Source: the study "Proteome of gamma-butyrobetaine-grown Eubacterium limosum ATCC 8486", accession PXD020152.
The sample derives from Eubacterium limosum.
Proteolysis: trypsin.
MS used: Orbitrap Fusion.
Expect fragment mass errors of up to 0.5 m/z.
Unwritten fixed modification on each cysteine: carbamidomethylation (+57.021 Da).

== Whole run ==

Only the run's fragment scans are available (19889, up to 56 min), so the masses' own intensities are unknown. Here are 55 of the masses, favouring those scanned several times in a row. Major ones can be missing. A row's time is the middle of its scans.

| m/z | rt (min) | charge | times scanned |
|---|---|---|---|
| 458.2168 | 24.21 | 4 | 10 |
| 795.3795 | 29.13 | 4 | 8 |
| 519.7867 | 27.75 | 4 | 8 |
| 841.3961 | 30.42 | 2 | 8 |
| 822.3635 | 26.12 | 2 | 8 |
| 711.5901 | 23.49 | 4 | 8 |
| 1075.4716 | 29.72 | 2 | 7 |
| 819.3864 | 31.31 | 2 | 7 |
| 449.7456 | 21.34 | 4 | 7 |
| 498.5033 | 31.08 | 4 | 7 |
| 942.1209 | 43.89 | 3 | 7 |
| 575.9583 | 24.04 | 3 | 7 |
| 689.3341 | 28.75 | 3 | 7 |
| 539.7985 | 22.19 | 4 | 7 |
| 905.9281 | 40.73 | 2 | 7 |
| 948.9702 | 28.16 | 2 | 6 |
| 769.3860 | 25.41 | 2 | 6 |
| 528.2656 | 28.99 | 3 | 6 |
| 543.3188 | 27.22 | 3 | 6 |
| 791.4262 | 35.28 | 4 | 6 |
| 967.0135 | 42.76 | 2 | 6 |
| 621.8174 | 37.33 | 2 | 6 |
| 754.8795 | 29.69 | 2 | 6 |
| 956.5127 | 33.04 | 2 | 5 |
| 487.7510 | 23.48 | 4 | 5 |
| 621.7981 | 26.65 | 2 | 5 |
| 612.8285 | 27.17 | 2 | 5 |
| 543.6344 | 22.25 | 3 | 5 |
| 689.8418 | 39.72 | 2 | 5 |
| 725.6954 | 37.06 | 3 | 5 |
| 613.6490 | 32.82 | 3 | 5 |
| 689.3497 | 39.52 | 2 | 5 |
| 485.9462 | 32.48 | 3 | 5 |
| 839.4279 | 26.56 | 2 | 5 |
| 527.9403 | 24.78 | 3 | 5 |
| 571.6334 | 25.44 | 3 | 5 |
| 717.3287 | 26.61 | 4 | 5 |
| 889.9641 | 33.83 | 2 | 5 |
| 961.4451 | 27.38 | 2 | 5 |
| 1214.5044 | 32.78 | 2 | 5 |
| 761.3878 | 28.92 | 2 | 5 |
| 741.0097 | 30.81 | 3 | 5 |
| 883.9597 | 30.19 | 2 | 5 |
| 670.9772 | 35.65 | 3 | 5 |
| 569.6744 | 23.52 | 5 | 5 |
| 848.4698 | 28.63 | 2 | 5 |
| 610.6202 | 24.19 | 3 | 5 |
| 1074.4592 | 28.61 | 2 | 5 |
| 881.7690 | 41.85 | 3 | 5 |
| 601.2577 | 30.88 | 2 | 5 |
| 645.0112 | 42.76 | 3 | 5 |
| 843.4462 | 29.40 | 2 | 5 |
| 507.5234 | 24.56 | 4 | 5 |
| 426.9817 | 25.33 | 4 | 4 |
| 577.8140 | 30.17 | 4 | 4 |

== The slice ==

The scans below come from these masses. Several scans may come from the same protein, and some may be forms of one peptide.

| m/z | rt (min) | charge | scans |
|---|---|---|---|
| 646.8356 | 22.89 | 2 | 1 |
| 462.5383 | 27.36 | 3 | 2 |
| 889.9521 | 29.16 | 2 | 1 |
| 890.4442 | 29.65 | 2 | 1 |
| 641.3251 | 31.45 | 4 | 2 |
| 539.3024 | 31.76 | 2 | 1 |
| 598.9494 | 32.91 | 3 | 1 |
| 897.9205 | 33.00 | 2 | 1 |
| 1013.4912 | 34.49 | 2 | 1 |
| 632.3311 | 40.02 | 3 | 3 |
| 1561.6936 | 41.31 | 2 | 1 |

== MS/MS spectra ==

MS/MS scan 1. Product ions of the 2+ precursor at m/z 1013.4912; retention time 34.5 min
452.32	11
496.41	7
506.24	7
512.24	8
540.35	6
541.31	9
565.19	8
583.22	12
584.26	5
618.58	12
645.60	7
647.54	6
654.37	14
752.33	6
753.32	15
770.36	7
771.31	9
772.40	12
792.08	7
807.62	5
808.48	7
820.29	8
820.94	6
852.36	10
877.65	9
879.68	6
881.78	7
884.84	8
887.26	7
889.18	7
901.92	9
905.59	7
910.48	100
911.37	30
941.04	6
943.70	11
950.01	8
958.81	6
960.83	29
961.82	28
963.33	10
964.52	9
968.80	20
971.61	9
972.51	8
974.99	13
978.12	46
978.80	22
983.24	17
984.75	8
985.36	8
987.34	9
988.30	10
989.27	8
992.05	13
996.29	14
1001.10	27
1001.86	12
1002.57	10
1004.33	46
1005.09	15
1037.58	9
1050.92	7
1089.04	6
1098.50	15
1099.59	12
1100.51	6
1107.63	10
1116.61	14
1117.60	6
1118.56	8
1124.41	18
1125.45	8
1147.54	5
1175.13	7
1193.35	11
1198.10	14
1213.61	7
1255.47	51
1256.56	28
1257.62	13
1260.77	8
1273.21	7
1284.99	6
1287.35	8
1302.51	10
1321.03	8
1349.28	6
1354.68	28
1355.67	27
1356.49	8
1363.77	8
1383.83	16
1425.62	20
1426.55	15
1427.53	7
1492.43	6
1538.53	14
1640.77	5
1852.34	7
Explained peaks: 512.24 y(4), 583.22 b(6)-H2O, 584.26 b(6)-H2O 13C, 654.37 b(7)-H2O, 753.32 b(8)-H2O, 771.31 b(8), 910.48 y(7), 911.37 y(7) 13C, 1004.33 p-H2O 2+, 1098.50 b(11)-H2O, 1099.59 b(11)-H2O 13C, 1116.61 b(11), 1117.60 b(11) 13C, 1124.41 y(9), 1125.45 y(9) 13C, 1213.61 b(12), 1255.47 y(10), 1256.56 y(10) 13C, 1354.68 y(11), 1355.67 y(11) 13C, 1425.62 y(12), 1426.55 y(12) 13C, 1538.53 y(13)
Peptide: SADLTIAVMDVPWDEAHR (0.98)
From: Glucose-1-phosphate adenylyltransferase (glgC, A0AAC9QTF4)

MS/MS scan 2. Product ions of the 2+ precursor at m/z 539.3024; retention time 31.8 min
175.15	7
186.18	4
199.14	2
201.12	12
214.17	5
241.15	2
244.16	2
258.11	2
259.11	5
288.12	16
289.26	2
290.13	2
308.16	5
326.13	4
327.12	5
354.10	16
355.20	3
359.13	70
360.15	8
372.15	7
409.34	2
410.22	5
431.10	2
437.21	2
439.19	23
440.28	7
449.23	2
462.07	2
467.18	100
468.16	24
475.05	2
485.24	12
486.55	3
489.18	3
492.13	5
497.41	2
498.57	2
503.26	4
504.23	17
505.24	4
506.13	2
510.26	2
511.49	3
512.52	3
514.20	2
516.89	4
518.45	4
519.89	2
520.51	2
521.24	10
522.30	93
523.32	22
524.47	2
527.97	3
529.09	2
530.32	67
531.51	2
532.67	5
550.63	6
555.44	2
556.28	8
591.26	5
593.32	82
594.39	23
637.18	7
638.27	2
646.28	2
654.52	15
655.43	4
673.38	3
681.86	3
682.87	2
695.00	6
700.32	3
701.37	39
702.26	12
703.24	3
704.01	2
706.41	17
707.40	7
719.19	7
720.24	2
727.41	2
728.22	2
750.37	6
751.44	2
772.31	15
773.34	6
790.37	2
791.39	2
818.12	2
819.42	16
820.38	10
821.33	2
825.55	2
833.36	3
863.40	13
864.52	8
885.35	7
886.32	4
Explained peaks: 175.15 y(1), 241.15 b(2)-H2O, 259.11 b(2), 288.12 y(2), 354.10 b(3)-H2O, 355.20 b(3)-H2O 13C, 359.13 y(3), 360.15 y(3) 13C, 372.15 b(3), 467.18 b(4)-H2O, 468.16 b(4)-H2O 13C, 485.24 b(4), 504.23 y(4)-H2O, 522.30 y(4), 523.32 y(4) 13C, 530.32 p-H2O 2+, 556.28 b(5), 593.32 y(5), 594.39 y(5) 13C, 701.37 b(6)-H2O, 702.26 b(6)-H2O 13C, 706.41 y(6), 707.40 y(6) 13C, 772.31 b(7)-H2O, 773.34 b(7)-H2O 13C, 790.37 b(7), 819.42 y(7), 820.38 y(7) 13C
Peptide: EELLAYALR (0.99)
From: ATPase (B2M23_18755, A0AAC9QXC1)

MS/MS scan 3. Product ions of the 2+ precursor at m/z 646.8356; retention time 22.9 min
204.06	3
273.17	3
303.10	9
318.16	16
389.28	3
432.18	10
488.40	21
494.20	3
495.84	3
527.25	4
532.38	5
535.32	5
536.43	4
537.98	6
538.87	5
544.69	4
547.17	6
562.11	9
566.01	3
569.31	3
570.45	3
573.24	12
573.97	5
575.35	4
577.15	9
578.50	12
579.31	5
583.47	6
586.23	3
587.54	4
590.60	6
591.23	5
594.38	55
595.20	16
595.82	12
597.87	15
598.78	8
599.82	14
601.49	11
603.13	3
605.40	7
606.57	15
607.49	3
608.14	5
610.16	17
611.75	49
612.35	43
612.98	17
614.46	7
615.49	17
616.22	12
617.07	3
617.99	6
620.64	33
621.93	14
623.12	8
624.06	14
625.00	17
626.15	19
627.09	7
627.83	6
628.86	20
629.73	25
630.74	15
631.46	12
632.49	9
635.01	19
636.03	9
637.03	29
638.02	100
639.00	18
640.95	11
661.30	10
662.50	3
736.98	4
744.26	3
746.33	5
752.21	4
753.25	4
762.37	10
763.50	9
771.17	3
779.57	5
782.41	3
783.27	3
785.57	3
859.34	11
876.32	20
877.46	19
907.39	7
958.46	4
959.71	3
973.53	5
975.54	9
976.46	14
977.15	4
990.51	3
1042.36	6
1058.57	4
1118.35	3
Explained peaks: 303.10 y(2), 318.16 b(3), 389.28 a(4), 432.18 y(3), 488.40 y(8) 2+, 547.17 y(4), 573.24 y(10) 2+, 614.46 b(6)-H2O, 638.02 p-H2O 2+, 661.30 y(5), 744.26 y(6)-H2O, 746.33 b(7), 762.37 y(6), 859.34 y(7)-NH3, 876.32 y(7), 958.46 y(8)-NH3, 973.53 b(9)-NH3, 975.54 y(8), 990.51 b(9)
Peptide: FGIVNTNDEKR (0.99)
From: Glucose-1-phosphate adenylyltransferase (glgC, A0AAC9QTF4)

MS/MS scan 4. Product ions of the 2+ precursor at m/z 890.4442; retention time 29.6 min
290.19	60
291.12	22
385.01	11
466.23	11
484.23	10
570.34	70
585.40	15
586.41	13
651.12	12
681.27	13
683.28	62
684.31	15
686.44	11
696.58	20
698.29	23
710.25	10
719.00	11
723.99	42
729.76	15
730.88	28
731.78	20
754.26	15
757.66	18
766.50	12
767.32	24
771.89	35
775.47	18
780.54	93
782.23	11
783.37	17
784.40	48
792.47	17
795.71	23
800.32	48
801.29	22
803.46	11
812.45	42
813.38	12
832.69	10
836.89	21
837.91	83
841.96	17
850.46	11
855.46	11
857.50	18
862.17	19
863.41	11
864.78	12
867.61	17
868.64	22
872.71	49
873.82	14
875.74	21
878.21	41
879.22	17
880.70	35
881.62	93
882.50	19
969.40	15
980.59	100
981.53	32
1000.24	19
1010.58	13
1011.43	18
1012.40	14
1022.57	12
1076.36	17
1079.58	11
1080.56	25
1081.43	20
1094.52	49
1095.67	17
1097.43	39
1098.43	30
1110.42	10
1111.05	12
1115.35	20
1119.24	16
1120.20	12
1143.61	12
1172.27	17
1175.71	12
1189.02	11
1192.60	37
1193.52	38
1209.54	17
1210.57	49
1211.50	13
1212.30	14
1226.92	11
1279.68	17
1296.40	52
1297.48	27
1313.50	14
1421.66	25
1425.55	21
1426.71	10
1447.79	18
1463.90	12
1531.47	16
Explained peaks: 466.23 b(5)-H2O, 484.23 b(5), 570.34 y(5), 683.28 y(6), 684.31 y(6) 13C, 686.44 b(7), 723.99 b(14) 2+, 780.54 b(15) 2+, 783.37 b(8)-NH3, 784.40 y(15) 2+, 800.32 b(8), 801.29 b(8) 13C, 812.45 y(7), 813.38 y(7) 13C, 837.91 b(16) 2+, 881.62 p-H2O 2+, 980.59 y(9), 981.53 y(9) 13C, 1080.56 b(11)-NH3, 1081.43 b(11)-NH3 13C, 1094.52 y(10), 1095.67 y(10) 13C, 1097.43 b(11), 1098.43 b(11) 13C, 1192.60 b(12)-H2O or y(11)-NH3, 1209.54 y(11), 1210.57 b(12), 1211.50 b(12) 13C, 1296.40 y(12), 1297.48 y(12) 13C, 1425.55 y(13), 1426.71 y(13) 13C
Peptide: LVAAESDNPAEIHVLN(deam)S (0.95)
From: Glucose-1-phosphate adenylyltransferase (glgC, A0AAC9QTF4)

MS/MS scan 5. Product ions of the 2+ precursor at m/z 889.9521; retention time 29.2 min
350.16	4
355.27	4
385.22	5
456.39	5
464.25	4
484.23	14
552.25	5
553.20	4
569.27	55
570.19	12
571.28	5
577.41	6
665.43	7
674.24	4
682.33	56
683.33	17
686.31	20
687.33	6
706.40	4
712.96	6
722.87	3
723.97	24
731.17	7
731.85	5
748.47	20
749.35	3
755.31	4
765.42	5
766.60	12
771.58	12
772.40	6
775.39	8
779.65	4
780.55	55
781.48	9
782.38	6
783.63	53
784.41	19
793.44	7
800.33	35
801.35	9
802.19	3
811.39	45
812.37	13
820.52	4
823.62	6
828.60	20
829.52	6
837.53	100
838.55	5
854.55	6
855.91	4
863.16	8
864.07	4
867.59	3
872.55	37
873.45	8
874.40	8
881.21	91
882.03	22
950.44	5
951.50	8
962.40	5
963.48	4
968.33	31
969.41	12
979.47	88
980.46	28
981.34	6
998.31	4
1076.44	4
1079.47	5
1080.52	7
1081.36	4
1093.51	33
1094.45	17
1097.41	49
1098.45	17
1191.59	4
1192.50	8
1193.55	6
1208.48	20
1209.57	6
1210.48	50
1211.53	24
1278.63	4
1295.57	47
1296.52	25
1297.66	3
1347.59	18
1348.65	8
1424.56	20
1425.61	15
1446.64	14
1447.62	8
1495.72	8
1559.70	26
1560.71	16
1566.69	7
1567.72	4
Relative to scan 4, this peptide measures about 0.98 Da lighter. The peaks in common include scan 4's b(5), b(7), b(8), b(11), b(12), b(14) 2+, b(15) 2+ and b(16) 2+.
Explained peaks: 355.27 b(4), 484.23 b(5), 552.25 y(5)-NH3, 569.27 y(5), 570.19 y(5) 13C, 571.28 b(6), 682.33 y(6), 683.33 y(6) 13C, 686.31 b(7), 687.33 b(7) 13C, 712.96 y(13) 2+, 723.97 b(14) 2+, 748.47 y(14) 2+, 780.55 b(15) 2+, 783.63 y(15) 2+, 793.44 y(7)-H2O, 800.33 b(8), 801.35 b(8) 13C, 811.39 y(7), 812.37 y(7) 13C, 837.53 b(16) 2+, 881.21 p-H2O 2+, 950.44 b(10)-H2O, 962.40 y(9)-NH3, 968.33 b(10), 969.41 b(10) 13C, 979.47 y(9), 980.46 y(9) 13C, 1076.44 y(10)-NH3, 1079.47 b(11)-H2O, 1080.52 b(11)-NH3, 1081.36 b(11)-NH3 13C, 1093.51 y(10), 1094.45 y(10) 13C, 1097.41 b(11), 1098.45 b(11) 13C, 1191.59 y(11)-NH3, 1192.50 b(12)-H2O, 1208.48 y(11), 1209.57 y(11) 13C, 1210.48 b(12), 1211.53 b(12) 13C, 1278.63 y(12)-NH3, 1295.57 y(12), 1296.52 y(12) 13C, 1347.59 b(13), 1348.65 b(13) 13C, 1424.56 y(13), 1425.61 y(13) 13C, 1446.64 b(14), 1447.62 b(14) 13C, 1495.72 y(14), 1559.70 b(15), 1560.71 b(15) 13C, 1566.69 y(15), 1567.72 y(15) 13C
Peptide: LVAAESDNPAEIHVLNS (0.99)
From: Glucose-1-phosphate adenylyltransferase (glgC, A0AAC9QTF4)

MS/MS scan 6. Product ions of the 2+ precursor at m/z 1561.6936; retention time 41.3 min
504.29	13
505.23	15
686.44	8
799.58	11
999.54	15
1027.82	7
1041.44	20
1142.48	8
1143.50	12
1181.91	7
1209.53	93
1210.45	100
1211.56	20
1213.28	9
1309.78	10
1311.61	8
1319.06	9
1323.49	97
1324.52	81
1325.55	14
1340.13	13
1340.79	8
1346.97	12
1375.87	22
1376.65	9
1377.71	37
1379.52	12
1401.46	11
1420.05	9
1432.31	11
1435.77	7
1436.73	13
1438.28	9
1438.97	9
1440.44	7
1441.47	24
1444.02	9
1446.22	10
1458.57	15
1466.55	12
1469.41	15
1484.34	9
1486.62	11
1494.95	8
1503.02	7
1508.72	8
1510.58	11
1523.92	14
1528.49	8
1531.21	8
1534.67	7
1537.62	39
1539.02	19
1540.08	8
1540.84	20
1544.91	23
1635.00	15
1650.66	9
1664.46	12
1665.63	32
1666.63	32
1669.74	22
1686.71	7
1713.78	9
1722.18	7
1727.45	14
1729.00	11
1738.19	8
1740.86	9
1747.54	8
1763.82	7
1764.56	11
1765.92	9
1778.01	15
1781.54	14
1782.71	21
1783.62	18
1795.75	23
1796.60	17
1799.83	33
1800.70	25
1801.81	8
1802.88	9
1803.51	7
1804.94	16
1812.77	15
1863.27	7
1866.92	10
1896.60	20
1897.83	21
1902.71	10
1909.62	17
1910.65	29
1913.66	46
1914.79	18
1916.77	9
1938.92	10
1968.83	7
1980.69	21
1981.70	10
Explained peaks: 504.29 y(4), 999.54 a(9), 1041.44 y(8), 1142.48 b(10), 1209.53 y(10), 1213.28 b(11), 1319.06 y(22) 2+, 1323.49 y(11), 1324.52 y(11) 13C, 1375.87 y(23) 2+, 1436.73 y(12), 1440.44 b(13)-H2O, 1441.47 b(13)-NH3, 1458.57 b(13), 1669.74 b(15)-NH3, 1686.71 b(15), 1782.71 b(16)-NH3, 1783.62 b(16)-NH3 13C, 1795.75 y(15), 1796.60 y(15) 13C, 1799.83 b(16), 1800.70 b(16) 13C, 1909.62 y(16), 1913.66 b(17), 1914.79 b(17) 13C, 1980.69 y(17), 1981.70 y(17) 13C
Peptide: DVGTIQSYYDANMDLLNPACDFDLTDR (0.99)
From: Glucose-1-phosphate adenylyltransferase (glgC, A0AAC9QTF4)

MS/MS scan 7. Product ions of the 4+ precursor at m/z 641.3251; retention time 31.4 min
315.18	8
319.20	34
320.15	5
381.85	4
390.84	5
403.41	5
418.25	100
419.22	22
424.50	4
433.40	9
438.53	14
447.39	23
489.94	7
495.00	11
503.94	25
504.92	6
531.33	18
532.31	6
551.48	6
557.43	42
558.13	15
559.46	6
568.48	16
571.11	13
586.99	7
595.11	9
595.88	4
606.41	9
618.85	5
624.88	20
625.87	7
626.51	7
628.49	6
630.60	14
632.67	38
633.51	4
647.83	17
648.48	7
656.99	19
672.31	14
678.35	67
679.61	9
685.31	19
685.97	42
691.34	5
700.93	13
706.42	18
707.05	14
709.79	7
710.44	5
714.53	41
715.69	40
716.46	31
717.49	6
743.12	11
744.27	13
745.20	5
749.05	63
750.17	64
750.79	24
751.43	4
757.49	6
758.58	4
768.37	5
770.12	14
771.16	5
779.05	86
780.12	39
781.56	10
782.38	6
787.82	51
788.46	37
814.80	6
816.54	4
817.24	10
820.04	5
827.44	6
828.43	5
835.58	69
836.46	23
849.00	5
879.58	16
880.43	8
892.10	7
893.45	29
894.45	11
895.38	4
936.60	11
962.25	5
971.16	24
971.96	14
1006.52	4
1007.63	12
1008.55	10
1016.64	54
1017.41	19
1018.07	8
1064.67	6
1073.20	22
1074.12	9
Explained peaks: 315.18 b(3), 319.20 y(3), 418.25 y(4), 419.22 y(4) 13C, 447.39 b(9) 2+, 503.94 b(10) 2+, 531.33 y(5), 532.31 y(5) 13C, 557.43 y(15) 3+, 568.48 b(11) 2+, 595.11 y(16) 3+, 624.88 b(18) 3+, 656.99 y(12) 2+, 678.35 b(19) 3+, 714.53 y(13) 2+, 749.05 b(21) 3+, 750.17 y(21) 3+, 779.05 y(14) 2+, 787.82 y(22) 3+, 835.58 y(15) 2+, 879.58 b(17) 2+, 892.10 y(16) 2+, 893.45 b(9), 894.45 b(9) 13C, 936.60 b(18) 2+, 1007.63 b(19)-H2O 2+, 1016.64 b(19) 2+, 1073.20 b(20) 2+
Peptide: NSIVHTGAIIEDGAHLENCIVGSR (0.99)
From: Glucose-1-phosphate adenylyltransferase (glgC, A0AAC9QTF4)

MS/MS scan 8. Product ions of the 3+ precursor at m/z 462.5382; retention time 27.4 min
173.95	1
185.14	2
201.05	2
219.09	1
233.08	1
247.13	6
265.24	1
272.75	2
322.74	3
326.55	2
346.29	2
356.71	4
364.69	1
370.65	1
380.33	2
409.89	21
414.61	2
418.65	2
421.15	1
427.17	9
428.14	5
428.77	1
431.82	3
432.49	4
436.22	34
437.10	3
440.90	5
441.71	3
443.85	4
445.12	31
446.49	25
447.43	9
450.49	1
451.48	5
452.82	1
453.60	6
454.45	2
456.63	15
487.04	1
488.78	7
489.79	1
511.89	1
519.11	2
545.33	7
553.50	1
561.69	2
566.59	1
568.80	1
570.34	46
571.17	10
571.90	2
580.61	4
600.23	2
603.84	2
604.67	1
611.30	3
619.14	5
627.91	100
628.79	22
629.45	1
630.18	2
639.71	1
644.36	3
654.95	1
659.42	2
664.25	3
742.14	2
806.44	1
Explained peaks: 247.13 b(2), 322.74 y(5) 2+, 409.89 b(3), 445.12 y(7) 2+, 456.63 p-H2O 3+, 488.78 y(8) 2+, 545.33 y(4), 570.34 y(9) 2+, 611.30 b(5), 627.91 y(10) 2+, 644.36 y(5)
Peptide: MDYSNMVNFHK (0.99)
From: Glucose-1-phosphate adenylyltransferase (glgC, A0AAC9QTF4)

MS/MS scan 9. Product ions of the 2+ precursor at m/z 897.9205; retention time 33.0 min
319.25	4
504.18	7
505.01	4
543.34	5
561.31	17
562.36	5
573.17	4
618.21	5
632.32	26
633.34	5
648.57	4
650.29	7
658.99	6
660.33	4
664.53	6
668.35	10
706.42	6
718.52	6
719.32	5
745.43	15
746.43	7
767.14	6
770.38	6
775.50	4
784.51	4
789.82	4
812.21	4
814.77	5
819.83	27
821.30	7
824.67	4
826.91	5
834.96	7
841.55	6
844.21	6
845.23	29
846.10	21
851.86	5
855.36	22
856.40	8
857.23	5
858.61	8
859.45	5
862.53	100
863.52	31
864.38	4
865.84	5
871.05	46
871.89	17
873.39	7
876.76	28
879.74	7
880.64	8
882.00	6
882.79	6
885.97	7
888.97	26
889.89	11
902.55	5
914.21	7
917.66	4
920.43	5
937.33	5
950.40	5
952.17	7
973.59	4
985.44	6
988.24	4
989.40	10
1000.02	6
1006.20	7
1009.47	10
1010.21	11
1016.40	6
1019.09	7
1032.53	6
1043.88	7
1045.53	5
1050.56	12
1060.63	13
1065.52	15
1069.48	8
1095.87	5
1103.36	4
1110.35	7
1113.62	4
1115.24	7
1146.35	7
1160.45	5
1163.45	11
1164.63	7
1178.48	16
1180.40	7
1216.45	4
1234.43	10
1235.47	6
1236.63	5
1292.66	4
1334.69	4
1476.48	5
Explained peaks: 504.18 y(5), 543.34 y(6)-H2O, 561.31 y(6), 562.36 y(6) 13C, 618.21 b(5)-H2O, 632.32 y(7), 633.34 y(7) 13C, 745.43 y(8), 746.43 y(8) 13C, 841.55 y(9)-NH3, 858.61 y(9), 859.45 y(9) 13C, 888.97 p-H2O 2+, 920.43 b(8)-NH3, 937.33 b(8), 989.40 y(10), 1032.53 b(9)-H2O, 1050.56 b(9), 1060.63 y(11), 1163.45 b(10), 1164.63 b(10) 13C, 1234.43 b(11), 1235.47 b(11) 13C
Peptide: MNTECVAMLLAGGQGSR (0.99)
From: Glucose-1-phosphate adenylyltransferase (glgC, A0AAC9QTF4)

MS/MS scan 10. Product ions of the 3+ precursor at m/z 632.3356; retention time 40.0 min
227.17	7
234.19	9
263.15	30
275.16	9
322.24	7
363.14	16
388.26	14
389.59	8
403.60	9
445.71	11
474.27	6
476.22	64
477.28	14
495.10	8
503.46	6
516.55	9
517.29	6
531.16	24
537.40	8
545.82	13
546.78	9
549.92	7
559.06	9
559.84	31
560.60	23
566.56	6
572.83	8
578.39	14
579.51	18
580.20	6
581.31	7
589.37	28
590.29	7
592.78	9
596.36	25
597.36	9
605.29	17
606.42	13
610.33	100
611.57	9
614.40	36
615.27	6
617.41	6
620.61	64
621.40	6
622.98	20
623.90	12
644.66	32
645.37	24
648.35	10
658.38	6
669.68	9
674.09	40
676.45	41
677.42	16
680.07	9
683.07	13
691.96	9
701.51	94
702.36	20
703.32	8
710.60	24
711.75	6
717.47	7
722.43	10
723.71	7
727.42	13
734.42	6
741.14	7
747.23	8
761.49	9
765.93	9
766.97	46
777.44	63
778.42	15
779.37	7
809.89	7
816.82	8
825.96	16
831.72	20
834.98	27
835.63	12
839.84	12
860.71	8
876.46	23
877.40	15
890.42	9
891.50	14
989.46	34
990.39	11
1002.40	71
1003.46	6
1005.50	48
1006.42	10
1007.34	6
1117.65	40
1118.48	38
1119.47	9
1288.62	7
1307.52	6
Explained peaks: 227.17 b(2), 234.19 y(2), 363.14 y(3), 445.71 y(8) 2+ or b(7) 2+, 476.22 y(4), 477.28 y(4) 13C, 559.84 b(9) 2+, 589.37 y(5), 590.29 y(5) 13C, 610.33 b(10) 2+, 648.35 b(5), 658.38 y(6)-H2O, 676.45 y(6), 677.42 y(6) 13C, 701.51 b(12)-H2O 2+, 710.60 b(12) 2+, 761.49 b(6), 766.97 b(13) 2+, 777.44 y(7), 778.42 y(7) 13C, 831.72 b(14) 2+, 834.98 y(14) 2+, 890.42 b(7) or y(8), 891.50 y(15) 2+, 1005.50 y(9) or b(8), 1288.62 b(11)-H2O
Peptide: LIEYEIEDITSIIESK (0.98)
From: ATPase (B2M23_18755, A0AAC9QXC1)

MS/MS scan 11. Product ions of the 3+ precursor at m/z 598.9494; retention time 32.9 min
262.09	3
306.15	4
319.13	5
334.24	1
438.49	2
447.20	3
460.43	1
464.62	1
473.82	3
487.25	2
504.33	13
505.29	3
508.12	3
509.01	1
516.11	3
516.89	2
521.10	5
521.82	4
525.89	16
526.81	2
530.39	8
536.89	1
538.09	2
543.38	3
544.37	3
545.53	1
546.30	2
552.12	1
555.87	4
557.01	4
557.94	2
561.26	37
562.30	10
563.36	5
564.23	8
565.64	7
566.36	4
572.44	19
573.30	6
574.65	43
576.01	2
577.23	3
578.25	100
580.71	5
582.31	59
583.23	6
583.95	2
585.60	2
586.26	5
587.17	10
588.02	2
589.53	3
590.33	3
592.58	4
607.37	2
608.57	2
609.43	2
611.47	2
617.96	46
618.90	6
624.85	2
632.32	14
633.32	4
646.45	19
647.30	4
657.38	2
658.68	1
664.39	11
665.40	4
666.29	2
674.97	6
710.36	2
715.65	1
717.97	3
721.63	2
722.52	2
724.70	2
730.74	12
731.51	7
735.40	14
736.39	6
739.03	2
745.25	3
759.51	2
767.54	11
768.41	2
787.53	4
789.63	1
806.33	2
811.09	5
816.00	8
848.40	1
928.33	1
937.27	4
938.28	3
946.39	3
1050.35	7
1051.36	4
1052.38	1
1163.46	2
The same neutral mass as scan 9, at another charge and at about the same time. The peaks in common include that scan's b(8), b(9), y(5), y(6) and y(7).
Explained peaks: 262.09 y(2), 447.20 y(4), 504.33 y(5), 505.29 y(5) 13C, 525.89 b(9) 2+, 561.26 y(6), 562.30 y(6) 13C, 582.31 b(10) 2+, 617.96 b(11) 2+, 632.32 y(7), 633.32 y(7) 13C, 646.45 b(12) 2+, 735.40 b(6), 736.39 b(6) 13C, 767.54 b(15) 2+, 937.27 b(8), 938.28 b(8) 13C, 1050.35 b(9), 1051.36 b(9) 13C
Peptide: MNTECVAMLLAGGQGSR (0.99)
From: Glucose-1-phosphate adenylyltransferase (glgC, A0AAC9QTF4)

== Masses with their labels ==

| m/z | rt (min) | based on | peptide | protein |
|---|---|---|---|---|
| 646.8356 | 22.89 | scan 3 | FGIVNTNDEKR | glgC |
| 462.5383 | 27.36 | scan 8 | MDYSNMVNFHK | glgC |
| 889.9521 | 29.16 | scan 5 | LVAAESDNPAEIHVLNS | glgC |
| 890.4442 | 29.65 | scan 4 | LVAAESDNPAEIHVLN(deam)S | glgC |
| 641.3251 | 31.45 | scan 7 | NSIVHTGAIIEDGAHLENCIVGSR | glgC |
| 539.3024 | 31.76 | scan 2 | EELLAYALR | ATPase (A0AAC9QXC1) |
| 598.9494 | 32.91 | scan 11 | MNTECVAMLLAGGQGSR | glgC |
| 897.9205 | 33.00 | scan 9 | MNTECVAMLLAGGQGSR | glgC |
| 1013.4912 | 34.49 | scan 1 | SADLTIAVMDVPWDEAHR | glgC |
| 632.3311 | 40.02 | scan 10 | LIEYEIEDITSIIESK | ATPase (A0AAC9QXC1) |
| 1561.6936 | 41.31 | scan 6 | DVGTIQSYYDANMDLLNPACDFDLTDR | glgC |

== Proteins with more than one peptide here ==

- Scans 1, 3, 4, 5, 6, 7, 8, 9 and 11: 7 peptides of Glucose-1-phosphate adenylyltransferase (glgC, A0AAC9QTF4). These scans cover residues 2-18, 133-143, 146-174, 245-271, 327-350 and 359-375 of its 375 residues.
- Scans 2 and 10: 2 peptides of ATPase (B2M23_18755, A0AAC9QXC1). These scans cover residues 230-238 and 316-331 of its 349 residues.